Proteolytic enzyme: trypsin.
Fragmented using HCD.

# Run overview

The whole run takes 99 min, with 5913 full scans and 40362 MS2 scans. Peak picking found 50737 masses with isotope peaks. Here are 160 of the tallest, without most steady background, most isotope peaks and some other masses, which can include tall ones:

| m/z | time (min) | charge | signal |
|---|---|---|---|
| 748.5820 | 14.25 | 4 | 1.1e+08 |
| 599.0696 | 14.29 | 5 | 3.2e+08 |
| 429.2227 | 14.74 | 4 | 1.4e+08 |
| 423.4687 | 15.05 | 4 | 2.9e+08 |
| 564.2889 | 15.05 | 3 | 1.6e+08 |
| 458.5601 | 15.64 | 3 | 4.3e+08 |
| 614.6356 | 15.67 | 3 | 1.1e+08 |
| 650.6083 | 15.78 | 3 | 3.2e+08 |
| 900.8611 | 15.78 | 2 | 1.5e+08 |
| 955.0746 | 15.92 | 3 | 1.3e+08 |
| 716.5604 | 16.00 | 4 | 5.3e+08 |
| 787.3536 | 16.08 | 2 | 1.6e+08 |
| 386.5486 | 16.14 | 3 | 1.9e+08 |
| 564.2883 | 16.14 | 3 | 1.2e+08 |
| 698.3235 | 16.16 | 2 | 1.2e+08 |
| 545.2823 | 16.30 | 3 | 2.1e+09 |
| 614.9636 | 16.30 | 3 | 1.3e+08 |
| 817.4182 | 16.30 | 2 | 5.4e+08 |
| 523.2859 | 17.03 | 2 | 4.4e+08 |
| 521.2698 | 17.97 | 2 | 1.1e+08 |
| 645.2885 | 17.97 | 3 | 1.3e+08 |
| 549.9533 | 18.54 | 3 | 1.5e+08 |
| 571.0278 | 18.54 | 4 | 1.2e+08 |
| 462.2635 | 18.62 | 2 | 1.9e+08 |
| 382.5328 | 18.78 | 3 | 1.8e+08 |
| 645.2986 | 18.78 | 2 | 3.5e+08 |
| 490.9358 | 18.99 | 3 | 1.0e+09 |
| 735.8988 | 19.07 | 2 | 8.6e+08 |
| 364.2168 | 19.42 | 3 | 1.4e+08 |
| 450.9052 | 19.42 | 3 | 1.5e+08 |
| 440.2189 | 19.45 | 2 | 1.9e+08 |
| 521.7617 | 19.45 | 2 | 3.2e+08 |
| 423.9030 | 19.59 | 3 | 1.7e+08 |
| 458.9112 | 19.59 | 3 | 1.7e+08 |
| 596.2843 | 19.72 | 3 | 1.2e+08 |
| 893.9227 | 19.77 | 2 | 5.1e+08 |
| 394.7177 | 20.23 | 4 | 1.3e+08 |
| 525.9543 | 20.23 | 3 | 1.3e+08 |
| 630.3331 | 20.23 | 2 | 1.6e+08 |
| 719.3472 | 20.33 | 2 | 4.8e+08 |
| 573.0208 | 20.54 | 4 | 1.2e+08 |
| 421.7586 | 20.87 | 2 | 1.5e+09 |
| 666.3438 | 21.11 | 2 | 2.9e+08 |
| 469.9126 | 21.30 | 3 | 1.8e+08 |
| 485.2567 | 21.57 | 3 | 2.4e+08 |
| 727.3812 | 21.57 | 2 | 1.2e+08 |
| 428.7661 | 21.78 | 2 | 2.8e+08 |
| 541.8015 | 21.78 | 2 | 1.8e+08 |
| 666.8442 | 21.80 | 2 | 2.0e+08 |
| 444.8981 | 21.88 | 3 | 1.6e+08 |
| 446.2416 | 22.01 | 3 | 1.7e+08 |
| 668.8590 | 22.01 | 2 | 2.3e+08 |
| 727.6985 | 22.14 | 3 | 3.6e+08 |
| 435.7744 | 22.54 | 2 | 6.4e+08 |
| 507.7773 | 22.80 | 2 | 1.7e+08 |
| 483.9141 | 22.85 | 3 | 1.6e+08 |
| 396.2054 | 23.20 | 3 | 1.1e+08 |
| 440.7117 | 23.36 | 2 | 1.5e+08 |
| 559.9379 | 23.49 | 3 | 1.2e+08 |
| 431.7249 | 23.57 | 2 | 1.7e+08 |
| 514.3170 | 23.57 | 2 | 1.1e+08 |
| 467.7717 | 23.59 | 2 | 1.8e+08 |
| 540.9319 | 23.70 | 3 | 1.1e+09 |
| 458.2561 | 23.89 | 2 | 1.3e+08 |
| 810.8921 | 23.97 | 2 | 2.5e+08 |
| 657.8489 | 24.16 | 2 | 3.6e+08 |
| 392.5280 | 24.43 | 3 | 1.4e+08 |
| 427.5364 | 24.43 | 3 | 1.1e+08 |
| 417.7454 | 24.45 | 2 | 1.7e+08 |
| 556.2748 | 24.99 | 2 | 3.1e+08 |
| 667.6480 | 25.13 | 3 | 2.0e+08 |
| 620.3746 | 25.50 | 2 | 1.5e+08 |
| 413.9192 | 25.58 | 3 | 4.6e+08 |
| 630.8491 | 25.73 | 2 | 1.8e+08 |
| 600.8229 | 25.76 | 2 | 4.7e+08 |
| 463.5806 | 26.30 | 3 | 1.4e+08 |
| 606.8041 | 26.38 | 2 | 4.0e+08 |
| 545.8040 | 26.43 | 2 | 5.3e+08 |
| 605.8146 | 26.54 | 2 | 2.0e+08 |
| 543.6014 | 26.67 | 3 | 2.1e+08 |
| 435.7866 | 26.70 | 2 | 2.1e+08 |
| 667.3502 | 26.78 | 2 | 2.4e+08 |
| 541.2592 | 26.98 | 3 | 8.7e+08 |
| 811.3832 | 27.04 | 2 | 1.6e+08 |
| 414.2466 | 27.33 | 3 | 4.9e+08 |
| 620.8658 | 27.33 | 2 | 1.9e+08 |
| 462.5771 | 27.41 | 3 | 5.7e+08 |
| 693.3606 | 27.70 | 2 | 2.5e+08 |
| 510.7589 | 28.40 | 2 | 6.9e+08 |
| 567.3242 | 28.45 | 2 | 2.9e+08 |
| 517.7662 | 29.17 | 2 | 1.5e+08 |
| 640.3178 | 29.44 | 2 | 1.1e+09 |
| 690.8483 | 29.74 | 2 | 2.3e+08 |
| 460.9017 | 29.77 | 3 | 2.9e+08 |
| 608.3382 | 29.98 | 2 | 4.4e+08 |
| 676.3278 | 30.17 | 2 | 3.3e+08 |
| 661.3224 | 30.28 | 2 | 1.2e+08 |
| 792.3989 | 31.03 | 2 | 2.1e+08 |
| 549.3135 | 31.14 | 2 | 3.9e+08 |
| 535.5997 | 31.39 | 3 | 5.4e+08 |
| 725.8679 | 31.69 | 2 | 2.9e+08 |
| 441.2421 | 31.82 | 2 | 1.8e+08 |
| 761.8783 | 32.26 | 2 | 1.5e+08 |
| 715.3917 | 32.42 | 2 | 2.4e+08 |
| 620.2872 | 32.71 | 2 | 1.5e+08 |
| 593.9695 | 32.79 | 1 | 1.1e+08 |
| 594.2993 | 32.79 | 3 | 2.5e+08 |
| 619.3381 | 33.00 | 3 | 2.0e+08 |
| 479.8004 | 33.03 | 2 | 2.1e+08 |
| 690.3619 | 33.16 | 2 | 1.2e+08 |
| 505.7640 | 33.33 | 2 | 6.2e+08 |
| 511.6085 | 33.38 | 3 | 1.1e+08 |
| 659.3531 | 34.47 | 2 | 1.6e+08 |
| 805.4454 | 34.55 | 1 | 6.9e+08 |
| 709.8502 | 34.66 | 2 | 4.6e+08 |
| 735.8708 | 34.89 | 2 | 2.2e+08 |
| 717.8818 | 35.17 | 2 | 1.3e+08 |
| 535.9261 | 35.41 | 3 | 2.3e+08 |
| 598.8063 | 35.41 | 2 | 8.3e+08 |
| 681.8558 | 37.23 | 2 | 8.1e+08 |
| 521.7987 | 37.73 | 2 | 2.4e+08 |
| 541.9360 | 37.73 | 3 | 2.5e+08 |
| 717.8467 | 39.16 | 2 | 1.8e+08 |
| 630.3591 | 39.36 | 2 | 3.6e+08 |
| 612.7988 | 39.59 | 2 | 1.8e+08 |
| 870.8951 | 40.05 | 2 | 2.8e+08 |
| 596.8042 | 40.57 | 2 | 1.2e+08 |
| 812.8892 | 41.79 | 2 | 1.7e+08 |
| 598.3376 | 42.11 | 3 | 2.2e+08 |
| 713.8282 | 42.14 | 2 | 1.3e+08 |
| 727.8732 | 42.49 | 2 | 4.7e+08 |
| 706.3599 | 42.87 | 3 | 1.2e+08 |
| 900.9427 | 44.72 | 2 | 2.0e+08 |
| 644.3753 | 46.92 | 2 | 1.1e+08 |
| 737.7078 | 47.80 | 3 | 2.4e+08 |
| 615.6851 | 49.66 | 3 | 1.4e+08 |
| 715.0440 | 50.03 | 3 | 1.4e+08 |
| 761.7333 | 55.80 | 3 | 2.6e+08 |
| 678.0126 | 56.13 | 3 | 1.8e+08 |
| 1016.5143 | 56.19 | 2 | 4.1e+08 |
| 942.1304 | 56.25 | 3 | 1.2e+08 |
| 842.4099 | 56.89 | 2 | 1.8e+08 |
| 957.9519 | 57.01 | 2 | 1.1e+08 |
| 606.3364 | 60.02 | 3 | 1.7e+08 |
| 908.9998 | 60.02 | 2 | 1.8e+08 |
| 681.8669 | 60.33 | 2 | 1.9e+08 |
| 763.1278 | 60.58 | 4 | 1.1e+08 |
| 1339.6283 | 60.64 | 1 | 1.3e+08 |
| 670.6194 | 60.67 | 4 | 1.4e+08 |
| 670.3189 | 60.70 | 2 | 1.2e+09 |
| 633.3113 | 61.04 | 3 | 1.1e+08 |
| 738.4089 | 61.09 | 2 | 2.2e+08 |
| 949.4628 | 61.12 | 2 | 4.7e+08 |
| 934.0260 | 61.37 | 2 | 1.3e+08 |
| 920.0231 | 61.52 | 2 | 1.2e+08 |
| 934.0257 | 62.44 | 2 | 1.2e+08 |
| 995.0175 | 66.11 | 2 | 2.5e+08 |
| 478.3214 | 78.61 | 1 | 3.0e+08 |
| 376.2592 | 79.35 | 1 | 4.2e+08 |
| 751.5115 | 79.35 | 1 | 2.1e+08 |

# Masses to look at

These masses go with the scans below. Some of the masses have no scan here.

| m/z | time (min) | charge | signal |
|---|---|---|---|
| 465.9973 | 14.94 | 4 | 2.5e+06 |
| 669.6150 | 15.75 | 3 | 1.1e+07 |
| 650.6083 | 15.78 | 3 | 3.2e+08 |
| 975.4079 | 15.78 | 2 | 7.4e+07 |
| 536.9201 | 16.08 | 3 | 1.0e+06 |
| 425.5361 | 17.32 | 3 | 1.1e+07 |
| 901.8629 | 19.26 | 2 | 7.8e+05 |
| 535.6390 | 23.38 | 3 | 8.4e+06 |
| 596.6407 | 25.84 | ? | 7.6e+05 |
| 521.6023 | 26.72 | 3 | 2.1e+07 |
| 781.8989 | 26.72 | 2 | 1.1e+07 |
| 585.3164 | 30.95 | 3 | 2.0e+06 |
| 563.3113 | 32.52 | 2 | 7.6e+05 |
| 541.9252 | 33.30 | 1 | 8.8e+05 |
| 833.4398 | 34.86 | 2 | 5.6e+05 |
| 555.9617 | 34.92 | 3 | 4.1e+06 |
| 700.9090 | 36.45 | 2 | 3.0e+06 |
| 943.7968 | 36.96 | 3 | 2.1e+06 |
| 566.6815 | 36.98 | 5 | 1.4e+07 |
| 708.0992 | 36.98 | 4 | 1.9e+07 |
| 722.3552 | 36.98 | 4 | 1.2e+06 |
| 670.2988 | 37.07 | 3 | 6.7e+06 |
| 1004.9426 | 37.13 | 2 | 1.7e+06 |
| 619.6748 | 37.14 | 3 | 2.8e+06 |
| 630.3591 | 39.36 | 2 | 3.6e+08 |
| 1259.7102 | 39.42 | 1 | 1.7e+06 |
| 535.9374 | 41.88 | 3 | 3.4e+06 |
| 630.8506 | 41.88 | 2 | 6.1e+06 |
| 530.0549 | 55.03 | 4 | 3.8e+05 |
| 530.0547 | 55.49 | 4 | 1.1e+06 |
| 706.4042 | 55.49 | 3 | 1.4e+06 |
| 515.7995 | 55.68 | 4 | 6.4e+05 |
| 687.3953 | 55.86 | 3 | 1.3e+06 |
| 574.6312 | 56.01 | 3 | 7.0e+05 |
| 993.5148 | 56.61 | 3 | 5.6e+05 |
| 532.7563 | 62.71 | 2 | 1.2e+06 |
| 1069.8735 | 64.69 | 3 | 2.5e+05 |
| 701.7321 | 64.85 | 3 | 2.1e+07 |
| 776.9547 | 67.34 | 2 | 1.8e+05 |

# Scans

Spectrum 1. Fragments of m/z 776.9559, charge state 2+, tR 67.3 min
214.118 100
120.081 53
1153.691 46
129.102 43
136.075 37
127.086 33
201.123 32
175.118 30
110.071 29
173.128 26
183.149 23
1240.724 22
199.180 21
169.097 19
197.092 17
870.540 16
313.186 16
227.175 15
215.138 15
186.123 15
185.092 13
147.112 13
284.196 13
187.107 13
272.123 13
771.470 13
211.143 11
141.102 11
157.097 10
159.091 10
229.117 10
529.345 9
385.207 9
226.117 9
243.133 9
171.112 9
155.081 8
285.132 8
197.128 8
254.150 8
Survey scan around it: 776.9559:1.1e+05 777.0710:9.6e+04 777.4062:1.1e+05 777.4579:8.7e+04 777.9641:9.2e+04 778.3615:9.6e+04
Annotated peaks: y1 +R 175.118, y4 +LLQ 529.345, y6 +LE 771.470, y7 +V 870.540, y10 +PSV 1153.691, y11 +S 1240.724, b2 +VN 214.118, b3 +V 313.186, b2-NH3 197.092, a2 186.123, internal SPS 272.123
Best hit: VNVSPSVVLELLQR
P(correct): 0.99

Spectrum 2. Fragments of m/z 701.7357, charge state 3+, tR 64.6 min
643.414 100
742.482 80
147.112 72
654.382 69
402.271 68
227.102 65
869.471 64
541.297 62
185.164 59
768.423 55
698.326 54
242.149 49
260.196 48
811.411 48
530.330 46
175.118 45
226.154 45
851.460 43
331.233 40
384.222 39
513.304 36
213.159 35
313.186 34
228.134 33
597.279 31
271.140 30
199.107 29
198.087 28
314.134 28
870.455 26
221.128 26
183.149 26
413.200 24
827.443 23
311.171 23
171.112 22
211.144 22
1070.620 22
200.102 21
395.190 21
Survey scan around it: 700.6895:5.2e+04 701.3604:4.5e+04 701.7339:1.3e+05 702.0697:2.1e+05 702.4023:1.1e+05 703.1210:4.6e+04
Annotated peaks: none made
Best hit: unassigned

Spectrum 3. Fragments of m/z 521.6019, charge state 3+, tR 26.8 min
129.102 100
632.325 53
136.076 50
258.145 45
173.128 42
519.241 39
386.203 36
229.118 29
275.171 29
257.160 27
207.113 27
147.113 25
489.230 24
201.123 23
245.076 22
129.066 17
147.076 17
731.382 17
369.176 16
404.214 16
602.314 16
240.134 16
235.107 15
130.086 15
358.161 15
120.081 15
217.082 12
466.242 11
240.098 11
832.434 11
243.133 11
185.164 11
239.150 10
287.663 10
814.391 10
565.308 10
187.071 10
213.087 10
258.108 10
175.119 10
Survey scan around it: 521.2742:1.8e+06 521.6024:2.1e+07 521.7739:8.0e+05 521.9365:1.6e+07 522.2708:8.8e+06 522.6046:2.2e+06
Annotated peaks: y1 +K 147.113, y2 +Q 275.171, y3 +E 404.214, y4 +D 519.241, y5 +L 632.325, y7 +TV 832.434, b5 489.230, b6 +L 602.314, b9++ +ETV 466.242, y1-H2O 129.102, y1-NH3 130.086, y2-H2O 257.160, y2-NH3 258.145, y3-H2O 386.203, b8-H2O 814.391, a2 147.076, internal TV-CO 173.128, internal GE 187.071, internal TV 201.123, internal DE-CO 217.082, internal LD 229.118, internal EQ-H2O 240.098, internal EL 243.133, internal DE 245.076, internal EQ 258.108, internal LDE 358.161
Best hit: SSKGELETVLDEQK
P(correct): 0.99

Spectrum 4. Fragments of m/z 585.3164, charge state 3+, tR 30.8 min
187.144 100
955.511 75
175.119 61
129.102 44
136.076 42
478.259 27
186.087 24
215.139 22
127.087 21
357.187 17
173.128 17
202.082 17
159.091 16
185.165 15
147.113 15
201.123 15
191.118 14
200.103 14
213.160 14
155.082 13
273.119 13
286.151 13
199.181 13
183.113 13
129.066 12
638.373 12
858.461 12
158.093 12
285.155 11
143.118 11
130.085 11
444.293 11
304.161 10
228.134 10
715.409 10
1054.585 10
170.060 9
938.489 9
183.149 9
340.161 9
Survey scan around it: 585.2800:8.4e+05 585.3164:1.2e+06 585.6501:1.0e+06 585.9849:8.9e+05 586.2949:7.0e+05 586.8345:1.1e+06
Annotated peaks: y1 +R 175.119, y4 +GVL 444.293, y6 +GH 638.373, y8 +GY 858.461, y9 +P 955.511, y9++ 478.259, y10 +V 1054.585, b2 +TL 215.139, y1-NH3 158.093, y9-NH3 938.489, a2 187.144, internal PG-CO 127.087, internal PG 155.082, internal VL-CO 185.165, internal GQ 186.087, internal NS 202.082, internal VL 213.160, internal LN 228.134, internal SGQ 273.119, internal GQV 285.155, imm Y 136.076
Best hit: TLNSGQVVPGYGHGVLR
P(correct): 0.90

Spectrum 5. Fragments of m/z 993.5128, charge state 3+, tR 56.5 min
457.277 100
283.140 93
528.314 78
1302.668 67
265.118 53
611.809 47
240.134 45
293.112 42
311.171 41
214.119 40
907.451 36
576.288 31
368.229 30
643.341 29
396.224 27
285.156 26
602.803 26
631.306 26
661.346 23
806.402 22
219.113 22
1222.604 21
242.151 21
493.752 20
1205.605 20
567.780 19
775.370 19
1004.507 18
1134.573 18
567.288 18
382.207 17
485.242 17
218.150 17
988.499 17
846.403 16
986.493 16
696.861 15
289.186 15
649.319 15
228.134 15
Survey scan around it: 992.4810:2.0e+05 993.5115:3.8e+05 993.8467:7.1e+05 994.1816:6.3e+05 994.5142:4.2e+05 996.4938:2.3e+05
Annotated peaks: y2 +AK 218.150, y3 +A 289.186, y5 +PA 457.277, y6 +A 528.314, y7 +D 643.341, y8 +Y 806.402, y9 +T 907.451, y11 +NI 1134.573, y12 +A 1205.605, y13 +P 1302.668, b2 +EY 293.112, b5 +LKD 649.319, b8 +PSK[Carbamyl] 1004.507, b9++ +F 576.288, b10 +A 1222.604, b10++ 611.809, b11++ +V 661.346, b12++ +A 696.861, b5-H2O 631.306, b8-H2O 986.493, b8-H2O++ 493.752, b9-H2O++ 567.288, b9-NH3++ 567.780, b10-H2O++ 602.803, a2 265.118, internal AAA 214.119, internal FA 219.113, internal NI 228.134, internal AAP 240.134, internal AVA 242.151, internal PAN 283.140, internal AAAA 285.156, internal AAAP 311.171, internal PANI 396.224
Best hit: EYLKDPSK[Carbamyl]FAVAAAAAPANITYDAPAAAK
P(correct): 0.90

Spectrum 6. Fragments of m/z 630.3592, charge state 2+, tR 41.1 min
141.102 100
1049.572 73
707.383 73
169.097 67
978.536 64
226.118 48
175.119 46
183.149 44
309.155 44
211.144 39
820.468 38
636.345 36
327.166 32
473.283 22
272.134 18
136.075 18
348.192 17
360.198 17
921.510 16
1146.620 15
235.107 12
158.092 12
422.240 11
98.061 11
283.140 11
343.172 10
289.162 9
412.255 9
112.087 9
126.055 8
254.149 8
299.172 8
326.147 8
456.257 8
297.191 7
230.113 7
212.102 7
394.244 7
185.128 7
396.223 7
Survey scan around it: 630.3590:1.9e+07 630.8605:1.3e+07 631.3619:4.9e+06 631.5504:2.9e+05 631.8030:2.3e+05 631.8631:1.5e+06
Annotated peaks: y1 +R 175.119, y2 +N 289.162, y3 +A 360.198, y4 +L 473.283, y5 +Y 636.345, y6 +A 707.383, y7 +I 820.468, y8 +T 921.510, y9 +G 978.536, y10 +A 1049.572, y11 +P 1146.620, b2 +LP 211.144, y1-NH3 158.092, y2-NH3 272.134, y3-NH3 343.172, y4-NH3 456.257, b5-H2O 422.240, a2 183.149, internal PA-CO 141.102, internal PA 169.097, internal IA 185.128, internal AGT-H2O 212.102, internal PAG 226.118, internal AGT 230.113, internal AY 235.107, internal LAN 299.172, internal PAGT 327.166, internal IAY 348.192, imm R-NH3 112.087, imm Y 136.075
Best hit: LPAGTIAYLANR
P(correct): 0.99

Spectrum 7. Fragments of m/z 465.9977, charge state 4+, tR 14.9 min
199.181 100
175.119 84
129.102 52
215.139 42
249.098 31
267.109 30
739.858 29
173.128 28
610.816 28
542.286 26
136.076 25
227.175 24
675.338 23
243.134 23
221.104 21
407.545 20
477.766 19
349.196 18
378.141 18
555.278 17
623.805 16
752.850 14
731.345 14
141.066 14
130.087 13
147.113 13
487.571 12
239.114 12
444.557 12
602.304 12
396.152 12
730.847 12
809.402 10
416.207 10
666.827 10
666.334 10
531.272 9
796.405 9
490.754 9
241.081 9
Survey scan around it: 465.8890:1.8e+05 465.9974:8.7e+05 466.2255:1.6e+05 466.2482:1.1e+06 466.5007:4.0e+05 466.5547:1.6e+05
Annotated peaks: none made
Best hit: no confident match

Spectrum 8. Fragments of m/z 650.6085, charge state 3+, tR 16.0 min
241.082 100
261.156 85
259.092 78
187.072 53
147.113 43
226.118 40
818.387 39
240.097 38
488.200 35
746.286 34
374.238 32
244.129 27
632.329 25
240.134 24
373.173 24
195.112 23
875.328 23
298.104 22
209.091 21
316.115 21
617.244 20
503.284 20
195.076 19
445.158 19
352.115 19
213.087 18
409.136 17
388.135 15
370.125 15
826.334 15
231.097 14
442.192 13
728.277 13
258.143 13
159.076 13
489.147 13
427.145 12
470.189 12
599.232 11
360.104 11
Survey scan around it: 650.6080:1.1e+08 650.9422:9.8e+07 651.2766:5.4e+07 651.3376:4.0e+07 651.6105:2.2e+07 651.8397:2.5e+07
Annotated peaks: y1 +K 147.113, y2 +N 261.156, y3 +I 374.238, y4 +E 503.284, y5 +E 632.329, y7 +GE 818.387, b2 +KE 258.143, b3 +D 373.173, b4 +D 488.200, b5 +E 617.244, b6 +E 746.286, b7 +E 875.328, y2-NH3 244.129, b2-H2O 240.134, b4-H2O 470.189, b5-H2O 599.232, b6-H2O 728.277, internal GE-CO 159.076, internal GE 187.072, internal EE-CO 231.097, internal EE-H2O 241.082, internal EE 259.092, internal GEE-H2O 298.104, internal GEE 316.115, internal EDD 360.104, internal EEE-H2O 370.125, internal EEE 388.135, internal GEEE 445.158, internal EDDE 489.147
Best hit: KEDDEEEEQGEEEINK
P(correct): 0.98

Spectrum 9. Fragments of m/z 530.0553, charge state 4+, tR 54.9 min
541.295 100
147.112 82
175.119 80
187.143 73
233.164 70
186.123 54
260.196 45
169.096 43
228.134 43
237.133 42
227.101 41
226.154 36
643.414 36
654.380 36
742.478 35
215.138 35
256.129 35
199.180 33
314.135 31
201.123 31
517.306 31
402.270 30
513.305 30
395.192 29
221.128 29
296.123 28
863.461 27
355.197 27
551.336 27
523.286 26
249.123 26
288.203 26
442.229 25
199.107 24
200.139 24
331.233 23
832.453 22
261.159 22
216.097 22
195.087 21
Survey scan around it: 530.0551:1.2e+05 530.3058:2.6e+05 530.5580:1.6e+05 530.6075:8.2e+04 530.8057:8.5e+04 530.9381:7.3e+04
Annotated peaks: y1 +K 147.112, y2 +L 260.196, y3 +A 331.233, y4 +A 402.270, y6 +LQ 643.414, y7 +V 742.478, y10++ +SSK[Carbamidomethyl] 551.336, b2 +KP 226.154, b3 +E 355.197, b4 +S 442.229, b5 +V 541.295, b6 +L 654.380, y5-NH3 513.305, b3-H2O++ 169.096, b5-H2O 523.286, internal PE-CO 199.107, internal LN-CO 200.139, internal NT 216.097, internal TF-CO 221.128, internal PE 227.101, internal LN 228.134, internal TF 249.123, internal PES-H2O 296.123, internal PES 314.135
Best hit: KPESVLNTFSSK[Carbamidomethyl]VLQAALK
P(correct): 0.70

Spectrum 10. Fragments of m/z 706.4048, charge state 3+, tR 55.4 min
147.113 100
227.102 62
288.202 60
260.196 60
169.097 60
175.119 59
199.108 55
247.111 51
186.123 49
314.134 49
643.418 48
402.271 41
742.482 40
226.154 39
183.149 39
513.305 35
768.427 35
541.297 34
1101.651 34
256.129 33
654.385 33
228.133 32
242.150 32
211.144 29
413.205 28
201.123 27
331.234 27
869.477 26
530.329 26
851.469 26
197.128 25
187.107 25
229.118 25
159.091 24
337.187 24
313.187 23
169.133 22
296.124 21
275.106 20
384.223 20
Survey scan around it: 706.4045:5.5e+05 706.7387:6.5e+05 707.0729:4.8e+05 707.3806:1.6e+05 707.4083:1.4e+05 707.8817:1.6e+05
Annotated peaks: y1 +K 147.113, y2 +L 260.196, y3 +A 331.234, y4 +A 402.271, y5 +Q 530.329, y6 +L 643.418, y7 +V 742.482, y10 +SSK[Carbamidomethyl] 1101.651, b2 +KP 226.154, b5 +ESV 541.297, b6 +L 654.385, b7 +N 768.427, b8 +T 869.477, y5-NH3 513.305, b3-H2O 337.187, b3-H2O++ 169.097, b8-H2O 851.469, internal SV 187.107, internal PE-CO 199.108, internal PE 227.102, internal LN 228.133, internal LQ 242.150, internal PES-H2O 296.124, internal LQA 313.187, internal PES 314.134, internal LQAA 384.223, internal PESV 413.205
Best hit: KPESVLNTFSSK[Carbamidomethyl]VLQAALK
P(correct): 0.70

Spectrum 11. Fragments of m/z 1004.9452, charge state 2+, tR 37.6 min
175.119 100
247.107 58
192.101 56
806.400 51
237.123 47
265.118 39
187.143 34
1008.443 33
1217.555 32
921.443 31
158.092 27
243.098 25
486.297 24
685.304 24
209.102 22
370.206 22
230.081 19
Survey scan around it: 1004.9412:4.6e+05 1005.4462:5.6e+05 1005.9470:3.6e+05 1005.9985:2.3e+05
Annotated peaks: y1 +R 175.119, y6 806.400, y8 +SD 1008.443, b2 +YT 265.118, y1-NH3 158.092, b2-H2O 247.107, a2 237.123, internal AH 209.102
Best hit: YTIQDGDAHSDWVSC[Carbamidomethyl]VR
P(correct): 0.90

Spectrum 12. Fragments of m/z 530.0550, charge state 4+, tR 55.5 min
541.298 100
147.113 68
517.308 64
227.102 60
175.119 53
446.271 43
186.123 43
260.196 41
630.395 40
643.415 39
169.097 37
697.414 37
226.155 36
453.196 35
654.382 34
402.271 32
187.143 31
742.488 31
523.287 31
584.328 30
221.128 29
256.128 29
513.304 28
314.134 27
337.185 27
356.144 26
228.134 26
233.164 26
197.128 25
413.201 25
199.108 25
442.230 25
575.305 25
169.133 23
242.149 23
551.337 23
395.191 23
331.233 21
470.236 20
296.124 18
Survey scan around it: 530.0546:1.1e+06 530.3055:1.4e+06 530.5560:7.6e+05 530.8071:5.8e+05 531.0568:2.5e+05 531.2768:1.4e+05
Annotated peaks: y1 +K 147.113, y2 +L 260.196, y3 +A 331.233, y4 +A 402.271, y6 +LQ 643.415, y7 +V 742.488, y10++ +SSK[Carbamidomethyl] 551.337, b2 +KP 226.155, b4 +ES 442.230, b5 +V 541.298, b6 +L 654.382, y5-NH3 513.304, b3-H2O 337.185, b3-H2O++ 169.097, b5-H2O 523.287, internal PE-CO 199.108, internal PE 227.102, internal LN 228.134, internal LQ 242.149, internal PES-H2O 296.124, internal PES 314.134, internal PESV 413.201
Best hit: KPESVLNTFSSK[Carbamidomethyl]VLQAALK
P(correct): 0.70

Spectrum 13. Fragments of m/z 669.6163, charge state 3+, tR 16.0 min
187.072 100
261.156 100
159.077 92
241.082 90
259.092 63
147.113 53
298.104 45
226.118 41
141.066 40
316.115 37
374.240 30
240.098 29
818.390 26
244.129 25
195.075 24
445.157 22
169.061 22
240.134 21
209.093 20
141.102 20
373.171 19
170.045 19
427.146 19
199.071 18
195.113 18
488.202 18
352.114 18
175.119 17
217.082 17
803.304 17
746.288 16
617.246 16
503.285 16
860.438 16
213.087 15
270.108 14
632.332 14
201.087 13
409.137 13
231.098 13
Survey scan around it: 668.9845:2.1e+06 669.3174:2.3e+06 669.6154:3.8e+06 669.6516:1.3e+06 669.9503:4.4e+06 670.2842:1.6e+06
Annotated peaks: none made
Best hit: unknown

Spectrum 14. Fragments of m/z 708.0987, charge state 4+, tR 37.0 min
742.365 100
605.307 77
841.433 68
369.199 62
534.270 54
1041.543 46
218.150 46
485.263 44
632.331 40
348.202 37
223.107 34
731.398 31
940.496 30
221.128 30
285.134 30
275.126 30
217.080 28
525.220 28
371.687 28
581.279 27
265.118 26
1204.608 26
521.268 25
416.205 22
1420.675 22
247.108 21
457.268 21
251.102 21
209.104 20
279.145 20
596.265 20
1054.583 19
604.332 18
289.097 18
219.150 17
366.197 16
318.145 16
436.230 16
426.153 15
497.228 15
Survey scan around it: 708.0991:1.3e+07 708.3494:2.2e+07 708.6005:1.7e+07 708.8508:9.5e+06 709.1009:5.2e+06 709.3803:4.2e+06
Annotated peaks: y2 +AK 218.150, y5 +GC[Carbamidomethyl]V 534.270, y6 +A 605.307, y7 +H 742.365, y7++ 371.687, y8 +V 841.433, y9 +V 940.496, y10 +T 1041.543, y11 +Y 1204.608, y13 +SE 1420.675, internal AGC[Carbamidomethyl] 289.097, internal PIH 348.202, internal HAGC[Carbamidomethyl] 426.153, internal PIHH 485.263, internal PIHHF 632.331, internal PIHHFV 731.398
Best hit: GQPIHHFVGTSTFSEYTVVHAGC[Carbamidomethyl]VAK
P(correct): 0.90

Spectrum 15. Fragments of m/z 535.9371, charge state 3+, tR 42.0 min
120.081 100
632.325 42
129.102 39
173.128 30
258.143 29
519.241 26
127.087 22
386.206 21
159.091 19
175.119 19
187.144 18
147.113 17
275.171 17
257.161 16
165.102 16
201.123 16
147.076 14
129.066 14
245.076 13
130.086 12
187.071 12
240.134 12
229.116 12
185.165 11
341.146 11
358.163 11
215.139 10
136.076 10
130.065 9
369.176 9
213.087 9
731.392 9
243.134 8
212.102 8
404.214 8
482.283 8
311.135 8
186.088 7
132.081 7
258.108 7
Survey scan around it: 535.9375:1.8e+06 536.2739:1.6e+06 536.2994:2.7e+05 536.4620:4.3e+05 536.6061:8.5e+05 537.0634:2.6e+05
Annotated peaks: y1 +K 147.113, y2 +Q 275.171, y3 +E 404.214, y4 +D 519.241, y5 +L 632.325, y6 +V 731.392, y1-H2O 129.102, y1-NH3 130.086, y2-H2O 257.161, y2-NH3 258.143, y3-H2O 386.206, b5-NH3++ 258.108, a2 147.076, internal LDE 358.163
Best hit: SSK[Carbamyl]GELETVLDEQK
P(correct): 0.30
Other contenders: [Carbamyl]-SSKGELETVLDEQK [0.05]

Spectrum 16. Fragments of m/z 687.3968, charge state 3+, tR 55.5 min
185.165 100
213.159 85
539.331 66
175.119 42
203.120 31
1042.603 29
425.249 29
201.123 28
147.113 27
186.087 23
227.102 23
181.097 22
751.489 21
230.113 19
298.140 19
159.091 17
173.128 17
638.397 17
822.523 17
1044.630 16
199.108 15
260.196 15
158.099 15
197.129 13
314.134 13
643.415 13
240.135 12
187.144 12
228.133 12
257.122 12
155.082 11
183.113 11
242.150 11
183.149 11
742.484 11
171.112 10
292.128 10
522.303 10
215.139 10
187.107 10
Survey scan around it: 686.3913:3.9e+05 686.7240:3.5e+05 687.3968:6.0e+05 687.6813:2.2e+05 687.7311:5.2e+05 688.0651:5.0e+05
Annotated peaks: y1 +K 147.113, y2 +L 260.196, y6 643.415, y7 +V 742.484, y10 +SSK 1044.630
Best hit: KPESVLNTFSSKVLQAALK
P(correct): 0.90

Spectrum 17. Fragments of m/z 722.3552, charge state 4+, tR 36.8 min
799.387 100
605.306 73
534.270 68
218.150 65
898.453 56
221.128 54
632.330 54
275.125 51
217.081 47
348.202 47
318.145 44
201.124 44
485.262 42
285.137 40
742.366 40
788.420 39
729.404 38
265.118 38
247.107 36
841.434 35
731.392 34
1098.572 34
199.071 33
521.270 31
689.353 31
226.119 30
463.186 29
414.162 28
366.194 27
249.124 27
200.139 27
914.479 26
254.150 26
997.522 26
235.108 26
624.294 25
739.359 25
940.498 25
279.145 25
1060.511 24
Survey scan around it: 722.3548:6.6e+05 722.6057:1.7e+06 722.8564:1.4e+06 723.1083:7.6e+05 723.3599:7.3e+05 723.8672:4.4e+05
Annotated peaks: none made
Best hit: unassigned

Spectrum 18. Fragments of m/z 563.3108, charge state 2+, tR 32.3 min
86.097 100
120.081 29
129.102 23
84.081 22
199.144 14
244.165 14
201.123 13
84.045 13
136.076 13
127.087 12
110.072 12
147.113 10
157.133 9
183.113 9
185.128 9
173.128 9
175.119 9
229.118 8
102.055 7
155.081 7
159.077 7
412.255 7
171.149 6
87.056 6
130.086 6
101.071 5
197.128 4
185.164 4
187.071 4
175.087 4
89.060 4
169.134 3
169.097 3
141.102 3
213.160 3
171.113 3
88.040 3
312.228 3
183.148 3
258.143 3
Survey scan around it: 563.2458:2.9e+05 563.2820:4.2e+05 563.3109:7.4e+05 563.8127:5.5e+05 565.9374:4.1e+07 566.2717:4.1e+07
Annotated peaks: y1 +K 147.113, y2 +P 244.165, y4 +PA 412.255, b2 +LD 229.118, y1-H2O 129.102, y1-NH3 130.086, a2 201.123, a3 258.143, imm K-NH3 84.081, imm L/I 86.097, imm D 88.040
Best hit: LDGSIDLPAPK
P(correct): 0.90

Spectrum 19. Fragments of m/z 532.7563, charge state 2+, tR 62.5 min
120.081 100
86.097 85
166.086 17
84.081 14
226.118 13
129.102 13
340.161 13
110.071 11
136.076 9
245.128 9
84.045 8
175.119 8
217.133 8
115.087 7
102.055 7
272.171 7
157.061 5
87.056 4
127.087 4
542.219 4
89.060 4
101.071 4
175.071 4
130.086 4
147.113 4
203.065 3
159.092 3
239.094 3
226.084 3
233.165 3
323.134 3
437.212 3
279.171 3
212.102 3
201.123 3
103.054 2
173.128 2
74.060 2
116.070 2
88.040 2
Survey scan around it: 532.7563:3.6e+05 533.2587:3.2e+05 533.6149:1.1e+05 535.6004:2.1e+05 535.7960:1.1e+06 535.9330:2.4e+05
Annotated peaks: y1 +F 166.086, y2 +I 279.171, b2 +SD 203.065, b5 +PQN 542.219, a2 175.071, internal NP 212.102, internal PF-CO 217.133, internal PQ 226.118, internal PF 245.128, internal PQN 340.161, internal PQNP 437.212, imm Q-NH3 84.045, imm L/I 86.097, imm N 87.056, imm D 88.040, imm Q 101.071, imm F 120.081
Best hit: SDPQNPFIF
P(correct): 0.45

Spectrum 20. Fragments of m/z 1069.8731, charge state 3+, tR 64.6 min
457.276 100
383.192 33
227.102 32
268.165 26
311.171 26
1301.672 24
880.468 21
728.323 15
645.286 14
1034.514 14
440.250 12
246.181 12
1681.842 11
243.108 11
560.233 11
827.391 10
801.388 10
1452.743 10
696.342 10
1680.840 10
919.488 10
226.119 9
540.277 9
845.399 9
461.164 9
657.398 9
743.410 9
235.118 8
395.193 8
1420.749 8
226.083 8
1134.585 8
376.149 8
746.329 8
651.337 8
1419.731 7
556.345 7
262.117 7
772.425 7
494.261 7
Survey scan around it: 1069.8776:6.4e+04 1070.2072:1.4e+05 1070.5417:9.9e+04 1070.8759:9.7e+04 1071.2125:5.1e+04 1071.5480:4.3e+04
Annotated peaks: y2 +VK 246.181, y4 +PN 457.276, y5 +V 556.345, y6 +T 657.398, y7 +D 772.425, y8 +F 919.488, y9 +D 1034.514, y12 +PAV 1301.672, y12++ 651.337, b7 743.410, b8 +H 880.468, b13 1419.731, b15 +FN 1680.840, y4-NH3 440.250, b3-H2O 268.165, internal PE 227.102, internal HP 235.118, internal NQ 243.108, internal FN 262.117, internal VPN 311.171, internal PAVD 383.192, internal PEPA 395.193, internal PEPAV 494.261, internal PSINQ 540.277, internal PAVDFD 645.286, b15 iso1 1681.842
Best hit: AITTGWLHPSINQFNPEPAVDFDTVPNVK
P(correct): 0.90

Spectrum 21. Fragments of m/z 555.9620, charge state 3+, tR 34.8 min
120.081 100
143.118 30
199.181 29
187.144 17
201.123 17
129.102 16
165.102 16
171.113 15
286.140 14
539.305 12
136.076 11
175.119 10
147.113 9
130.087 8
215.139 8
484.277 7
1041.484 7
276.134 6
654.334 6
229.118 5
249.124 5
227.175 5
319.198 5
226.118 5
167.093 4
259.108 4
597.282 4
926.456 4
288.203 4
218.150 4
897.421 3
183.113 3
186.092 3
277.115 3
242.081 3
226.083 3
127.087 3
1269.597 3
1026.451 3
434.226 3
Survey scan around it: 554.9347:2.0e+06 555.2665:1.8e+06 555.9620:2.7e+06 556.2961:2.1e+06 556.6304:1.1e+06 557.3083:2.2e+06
Annotated peaks: y1 +K 147.113, y2 +A 218.150, y3 +T 319.198, y4 +D 434.226, y5 +Y 597.282, y8 +SNK 926.456, y9 +D 1041.484, y11 +DI 1269.597, b2 +II 227.175, y1-H2O 129.102, y1-NH3 130.087, y2-NH3 201.123, a2 199.181, internal GID 286.140, imm Y 136.076
Best hit: IIGIDIDSNKYDTAK
P(correct): 0.99

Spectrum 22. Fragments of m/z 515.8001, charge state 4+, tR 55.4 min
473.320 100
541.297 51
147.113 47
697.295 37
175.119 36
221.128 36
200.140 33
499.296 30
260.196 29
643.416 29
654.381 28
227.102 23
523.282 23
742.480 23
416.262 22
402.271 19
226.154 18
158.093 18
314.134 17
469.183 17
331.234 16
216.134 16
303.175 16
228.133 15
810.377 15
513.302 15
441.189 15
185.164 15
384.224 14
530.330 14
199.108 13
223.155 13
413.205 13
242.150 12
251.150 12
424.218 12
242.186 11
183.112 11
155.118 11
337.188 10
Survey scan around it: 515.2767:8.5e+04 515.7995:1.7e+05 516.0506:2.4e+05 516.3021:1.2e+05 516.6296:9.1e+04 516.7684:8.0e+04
The same neutral mass as scan 16, at another charge and at about the same time. Recurring here: that scan's y1, y2, y6 and y7.
Annotated peaks: y1 +K 147.113, y2 +L 260.196, y3 +A 331.234, y4 +A 402.271, y5 +Q 530.330, y6 +L 643.416, y7 +V 742.480, b2 +KP 226.154, b5 +ESV 541.297, b6 +L 654.381, y2-H2O 242.186, y5-NH3 513.302, b3-H2O 337.188, b4-H2O 424.218, b5-H2O 523.282, internal PES 314.134, internal LQAA 384.224, internal PESV 413.205
Best hit: KPESVLNTFSSKVLQAALK
P(correct): 0.99

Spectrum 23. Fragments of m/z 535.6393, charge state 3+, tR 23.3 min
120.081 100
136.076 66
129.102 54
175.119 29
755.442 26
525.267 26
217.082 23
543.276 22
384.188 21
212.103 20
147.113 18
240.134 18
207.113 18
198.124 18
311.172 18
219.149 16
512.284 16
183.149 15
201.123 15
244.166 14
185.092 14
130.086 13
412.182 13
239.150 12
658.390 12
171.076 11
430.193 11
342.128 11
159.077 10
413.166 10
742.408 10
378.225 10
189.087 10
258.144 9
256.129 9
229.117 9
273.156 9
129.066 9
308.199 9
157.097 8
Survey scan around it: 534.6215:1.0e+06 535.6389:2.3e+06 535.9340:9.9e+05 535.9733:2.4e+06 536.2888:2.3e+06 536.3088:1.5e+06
Annotated peaks: y1 +K 147.113, y2 +P 244.166, y6 658.390, y7 +P 755.442, y7++ 378.225, b4 430.193, b5 +L 543.276, y1-H2O 129.102, y1-NH3 130.086, b2-H2O 212.103, b3-NH3 342.128, b4-H2O 412.182, b4-NH3 413.166, b5-H2O 525.267, internal PSA 256.129, internal LPP 308.199, internal PSAQ 384.188, internal PSAQK 512.284
Best hit: QTEALPPIPSAQKPK
P(correct): 0.90

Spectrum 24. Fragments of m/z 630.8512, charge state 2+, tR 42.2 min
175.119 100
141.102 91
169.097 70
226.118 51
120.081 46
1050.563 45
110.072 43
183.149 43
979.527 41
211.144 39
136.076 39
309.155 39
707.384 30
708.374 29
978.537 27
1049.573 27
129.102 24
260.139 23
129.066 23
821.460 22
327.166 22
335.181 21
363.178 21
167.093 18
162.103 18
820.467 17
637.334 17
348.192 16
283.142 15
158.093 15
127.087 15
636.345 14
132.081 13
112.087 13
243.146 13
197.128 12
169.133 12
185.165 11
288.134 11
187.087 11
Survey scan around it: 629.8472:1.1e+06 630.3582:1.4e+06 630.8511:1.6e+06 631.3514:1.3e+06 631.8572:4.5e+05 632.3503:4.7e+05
Against scan 6, the neutral mass is about 0.98 Da heavier. Recurring here: that scan's b2 and y1. Moved by the same mass: that scan's y5 to 637.334, y6 to 708.374, y7 to 821.460, y9 to 979.527, y10 to 1050.563.
Annotated peaks: y1 +R 175.119, y5 637.334, y6 +A 708.374, y7 +I 821.460, y9 +GT 979.527, y10 +A 1050.563, b2 +LP 211.144, y1-NH3 158.093, a2 183.149, internal PAG 226.118, internal PAGT 327.166, internal IAY 348.192, imm R-NH3 112.087, imm Y 136.076
Best hit: LPAGTIAYLAN[Deamidated]R
P(correct): 0.95

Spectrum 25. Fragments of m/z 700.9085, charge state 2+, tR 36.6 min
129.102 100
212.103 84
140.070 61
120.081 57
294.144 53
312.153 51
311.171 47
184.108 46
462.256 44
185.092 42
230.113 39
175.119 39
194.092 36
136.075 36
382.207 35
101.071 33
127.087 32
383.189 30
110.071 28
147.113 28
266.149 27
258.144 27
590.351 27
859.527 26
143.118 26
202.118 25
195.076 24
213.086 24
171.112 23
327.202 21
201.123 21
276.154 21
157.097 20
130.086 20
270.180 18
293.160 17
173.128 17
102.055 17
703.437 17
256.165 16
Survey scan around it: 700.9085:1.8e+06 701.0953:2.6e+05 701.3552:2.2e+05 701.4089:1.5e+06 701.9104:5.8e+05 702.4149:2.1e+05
Annotated peaks: none made
Best hit: no reliable match

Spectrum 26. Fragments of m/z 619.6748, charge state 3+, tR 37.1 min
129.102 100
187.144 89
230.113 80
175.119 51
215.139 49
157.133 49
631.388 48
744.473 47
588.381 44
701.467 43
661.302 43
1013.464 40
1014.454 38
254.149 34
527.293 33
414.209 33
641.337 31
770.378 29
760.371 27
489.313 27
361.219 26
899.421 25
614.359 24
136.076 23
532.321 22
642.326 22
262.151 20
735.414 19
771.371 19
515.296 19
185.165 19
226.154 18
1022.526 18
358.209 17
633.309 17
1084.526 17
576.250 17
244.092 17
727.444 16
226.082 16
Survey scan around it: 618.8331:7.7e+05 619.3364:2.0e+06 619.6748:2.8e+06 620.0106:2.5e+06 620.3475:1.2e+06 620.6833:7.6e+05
Annotated peaks: y2 +PN 230.113, y3 +K 358.209, b6 661.302, b7 +V 760.371, b3-H2O 254.149, a2 157.133, a6 633.309
Best hit: ALSDHHVILEGTLLKPN
P(correct): 0.50

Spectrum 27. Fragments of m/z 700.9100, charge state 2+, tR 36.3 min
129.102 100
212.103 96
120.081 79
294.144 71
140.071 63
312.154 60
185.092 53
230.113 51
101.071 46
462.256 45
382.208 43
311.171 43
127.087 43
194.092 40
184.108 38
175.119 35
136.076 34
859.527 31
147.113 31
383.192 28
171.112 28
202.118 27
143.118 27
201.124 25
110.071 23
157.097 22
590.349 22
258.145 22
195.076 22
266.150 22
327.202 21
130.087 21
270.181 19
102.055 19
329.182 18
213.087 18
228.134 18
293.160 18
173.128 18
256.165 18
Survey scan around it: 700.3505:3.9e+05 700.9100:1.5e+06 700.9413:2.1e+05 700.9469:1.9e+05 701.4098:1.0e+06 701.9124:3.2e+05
Annotated peaks: none made
Best hit: none found

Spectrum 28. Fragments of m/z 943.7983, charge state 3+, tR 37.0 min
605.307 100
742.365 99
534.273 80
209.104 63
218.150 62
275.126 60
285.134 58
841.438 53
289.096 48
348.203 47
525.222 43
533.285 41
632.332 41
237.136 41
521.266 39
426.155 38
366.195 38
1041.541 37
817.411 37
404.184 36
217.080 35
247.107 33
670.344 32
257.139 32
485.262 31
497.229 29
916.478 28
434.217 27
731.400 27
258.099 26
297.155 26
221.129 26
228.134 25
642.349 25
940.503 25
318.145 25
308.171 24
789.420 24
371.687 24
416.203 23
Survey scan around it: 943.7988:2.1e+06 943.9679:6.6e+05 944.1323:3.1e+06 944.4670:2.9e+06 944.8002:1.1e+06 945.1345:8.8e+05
The same neutral mass as scan 14, at another charge and at about the same time. The peaks in common include scan 14's y2, y5, y6, y7, y7++, y8, y9 and y10.
Annotated peaks: y2 +AK 218.150, y5 +GC[Carbamidomethyl]V 534.273, y6 +A 605.307, y7 +H 742.365, y7++ 371.687, y8 +V 841.438, y9 +V 940.503, y10 +T 1041.541, b5 533.285, b6 +H 670.344, b7 +F 817.411, b8 +V 916.478, a6 642.349, a7 789.420, internal AGC[Carbamidomethyl] 289.096, internal VHA 308.171, internal PIH 348.203, internal HAGC[Carbamidomethyl] 426.155, internal PIHH 485.262, internal PIHHF 632.332, internal PIHHFV 731.400
Best hit: GQPIHHFVGTSTFSEYTVVHAGC[Carbamidomethyl]VAK
P(correct): 0.90

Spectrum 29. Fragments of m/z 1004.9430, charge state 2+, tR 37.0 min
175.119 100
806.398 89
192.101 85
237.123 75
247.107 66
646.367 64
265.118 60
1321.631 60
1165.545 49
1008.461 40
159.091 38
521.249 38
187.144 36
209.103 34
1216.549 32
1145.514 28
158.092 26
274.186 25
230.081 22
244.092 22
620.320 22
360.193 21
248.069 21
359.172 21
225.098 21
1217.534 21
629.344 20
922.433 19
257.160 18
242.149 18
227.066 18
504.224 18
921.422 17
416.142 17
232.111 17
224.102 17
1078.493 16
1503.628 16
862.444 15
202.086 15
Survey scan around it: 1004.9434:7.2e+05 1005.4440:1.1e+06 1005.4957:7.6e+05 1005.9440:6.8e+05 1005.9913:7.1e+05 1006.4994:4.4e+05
Same precursor as scan 11. Recurring here: that scan's b2, y1, y6 and y8.
Annotated peaks: y1 +R 175.119, y2 +V 274.186, y4 +SC[Carbamidomethyl] 521.249, y5 +V 620.320, y6 +W 806.398, y7 +D 921.422, y8 +S 1008.461, y9 +H 1145.514, y10 +A 1216.549, y13 +DGD 1503.628, b2 +YT 265.118, y1-NH3 158.092, y2-NH3 257.160, y4-NH3 504.224, b2-H2O 247.107, b3-H2O 360.193, a2 237.123, internal AH 209.103, internal HS 225.098, internal IQ 242.149, internal QD 244.092, internal SC[Carbamidomethyl] 248.069, internal QDGD 416.142, imm W 159.091, y7 iso1 922.433
Best hit: YTIQDGDAHSDWVSC[Carbamidomethyl]VR
P(correct): 0.99

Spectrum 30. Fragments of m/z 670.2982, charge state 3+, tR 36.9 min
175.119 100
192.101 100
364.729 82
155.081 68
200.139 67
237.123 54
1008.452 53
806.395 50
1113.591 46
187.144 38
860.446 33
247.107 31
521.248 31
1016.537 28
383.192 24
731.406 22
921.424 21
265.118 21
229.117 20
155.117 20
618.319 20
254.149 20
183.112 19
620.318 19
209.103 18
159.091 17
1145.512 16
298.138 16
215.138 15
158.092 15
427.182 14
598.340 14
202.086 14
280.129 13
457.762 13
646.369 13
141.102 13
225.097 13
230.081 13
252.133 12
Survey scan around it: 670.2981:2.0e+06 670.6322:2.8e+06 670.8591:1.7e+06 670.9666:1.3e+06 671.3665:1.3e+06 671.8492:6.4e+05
Same neutral mass as scan 29, in a different charge state and at about the same time. Shared peaks include scan 29's b2, y1, y4, y5, y6, y7, y8 and y9.
Annotated peaks: y1 +R 175.119, y4 +SC[Carbamidomethyl]V 521.248, y5 +V 620.318, y6 +W 806.395, y7 +D 921.424, y8 +S 1008.452, y9 +H 1145.512, b2 +YT 265.118, y1-NH3 158.092, b2-H2O 247.107, a2 237.123, imm W 159.091
Best hit: YTIQDGDAHSDWVSC[Carbamidomethyl]VR
P(correct): 0.99

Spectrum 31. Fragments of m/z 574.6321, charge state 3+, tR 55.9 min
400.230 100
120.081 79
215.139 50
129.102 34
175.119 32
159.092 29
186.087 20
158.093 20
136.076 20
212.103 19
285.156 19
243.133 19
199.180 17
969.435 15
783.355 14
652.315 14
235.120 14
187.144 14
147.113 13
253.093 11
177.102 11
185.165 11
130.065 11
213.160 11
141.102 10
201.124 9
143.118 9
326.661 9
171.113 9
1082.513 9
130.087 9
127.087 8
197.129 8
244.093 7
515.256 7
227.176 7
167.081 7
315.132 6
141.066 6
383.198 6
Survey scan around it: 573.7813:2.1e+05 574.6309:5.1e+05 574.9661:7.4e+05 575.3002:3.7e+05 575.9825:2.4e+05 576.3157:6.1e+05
Annotated peaks: y1 +R 175.119, y4 +PAG 400.230, y5 +D 515.256, y6 +H 652.315, y6++ 326.661, y7 +M 783.355, y8 +W 969.435, y9 +L 1082.513, b2 +LE 243.133, y1-NH3 158.093, a2 215.139, internal AV-CO 143.118, internal AV 171.113, internal VL-CO 185.165, internal NA 186.087, internal LL-CO 199.180, internal VL 213.160, internal LL 227.176, internal EN 244.093, internal HD 253.093, internal NAV 285.156, internal ENA 315.132, imm W 159.092
Best hit: LENAVLLWMHDPAGR
P(correct): 0.99

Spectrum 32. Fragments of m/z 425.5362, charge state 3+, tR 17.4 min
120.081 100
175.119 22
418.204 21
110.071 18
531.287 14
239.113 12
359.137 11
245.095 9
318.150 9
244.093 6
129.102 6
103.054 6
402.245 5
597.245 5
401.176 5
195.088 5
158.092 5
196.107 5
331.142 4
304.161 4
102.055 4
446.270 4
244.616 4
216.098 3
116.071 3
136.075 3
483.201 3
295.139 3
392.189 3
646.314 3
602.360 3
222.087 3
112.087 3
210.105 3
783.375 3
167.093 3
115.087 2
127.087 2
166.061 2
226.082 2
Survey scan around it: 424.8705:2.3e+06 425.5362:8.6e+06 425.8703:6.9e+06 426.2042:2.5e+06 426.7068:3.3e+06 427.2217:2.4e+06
Annotated peaks: y1 +R 175.119, y2 +E 304.161, y3 +N 418.204, y4 +L 531.287, b2 +TH 239.113, b4 +PM[Oxidation] 483.201, b5 +N 597.245, y1-NH3 158.092, y3-NH3 401.176, internal NE-CO 216.098, internal NE-H2O 226.082, internal NE 244.093, internal PM[Oxidation] 245.095, internal PM[Oxidation]N 359.137, imm E 102.055, imm H 110.071, imm R-NH3 112.087, imm F 120.081
Best hit: THPM[Oxidation]NFLNER
P(correct): 0.99

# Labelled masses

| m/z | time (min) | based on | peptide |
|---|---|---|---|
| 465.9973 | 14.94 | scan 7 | unknown |
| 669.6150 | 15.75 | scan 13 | unknown |
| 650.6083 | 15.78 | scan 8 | KEDDEEEEQGEEEINK |
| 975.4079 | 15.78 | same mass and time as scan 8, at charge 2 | KEDDEEEEQGEEEINK |
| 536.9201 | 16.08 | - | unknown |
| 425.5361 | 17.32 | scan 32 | THPM[Oxidation]NFLNER |
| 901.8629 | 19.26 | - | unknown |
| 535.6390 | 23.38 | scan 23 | QTEALPPIPSAQKPK |
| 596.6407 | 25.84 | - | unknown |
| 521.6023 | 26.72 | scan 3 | SSKGELETVLDEQK |
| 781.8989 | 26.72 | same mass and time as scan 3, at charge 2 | SSKGELETVLDEQK |
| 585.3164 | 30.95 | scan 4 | TLNSGQVVPGYGHGVLR |
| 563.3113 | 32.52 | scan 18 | LDGSIDLPAPK |
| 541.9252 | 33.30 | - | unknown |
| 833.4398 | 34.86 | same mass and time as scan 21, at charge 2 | IIGIDIDSNKYDTAK |
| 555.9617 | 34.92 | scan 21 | IIGIDIDSNKYDTAK |
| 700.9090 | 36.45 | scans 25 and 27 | unknown |
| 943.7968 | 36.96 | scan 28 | GQPIHHFVGTSTFSEYTVVHAGC[Carbamidomethyl]VAK |
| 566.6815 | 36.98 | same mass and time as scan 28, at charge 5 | GQPIHHFVGTSTFSEYTVVHAGC[Carbamidomethyl]VAK |
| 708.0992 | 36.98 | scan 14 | GQPIHHFVGTSTFSEYTVVHAGC[Carbamidomethyl]VAK |
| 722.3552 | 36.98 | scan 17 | unknown |
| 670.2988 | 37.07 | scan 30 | YTIQDGDAHSDWVSC[Carbamidomethyl]VR |
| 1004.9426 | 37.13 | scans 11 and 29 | YTIQDGDAHSDWVSC[Carbamidomethyl]VR |
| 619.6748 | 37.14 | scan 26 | ALSDHHVILEGTLLKPN (only a guess) |
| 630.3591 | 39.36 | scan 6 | LPAGTIAYLANR |
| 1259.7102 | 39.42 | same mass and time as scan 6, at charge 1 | LPAGTIAYLANR |
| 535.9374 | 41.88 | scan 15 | SSK[Carbamyl]GELETVLDEQK (only a guess) |
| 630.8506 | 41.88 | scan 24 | LPAGTIAYLAN[Deamidated]R |
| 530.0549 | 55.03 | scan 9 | KPESVLNTFSSK[Carbamidomethyl]VLQAALK (uncertain) |
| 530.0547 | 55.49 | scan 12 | KPESVLNTFSSK[Carbamidomethyl]VLQAALK (uncertain) |
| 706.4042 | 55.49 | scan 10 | KPESVLNTFSSK[Carbamidomethyl]VLQAALK (uncertain) |
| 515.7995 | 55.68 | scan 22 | KPESVLNTFSSKVLQAALK |
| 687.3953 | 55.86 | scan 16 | KPESVLNTFSSKVLQAALK |
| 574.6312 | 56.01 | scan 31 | LENAVLLWMHDPAGR |
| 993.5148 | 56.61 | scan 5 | EYLKDPSK[Carbamyl]FAVAAAAAPANITYDAPAAAK |
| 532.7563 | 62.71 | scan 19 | SDPQNPFIF (only a guess) |
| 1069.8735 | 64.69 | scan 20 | AITTGWLHPSINQFNPEPAVDFDTVPNVK |
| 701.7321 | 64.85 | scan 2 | unknown |
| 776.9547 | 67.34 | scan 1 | VNVSPSVVLELLQR |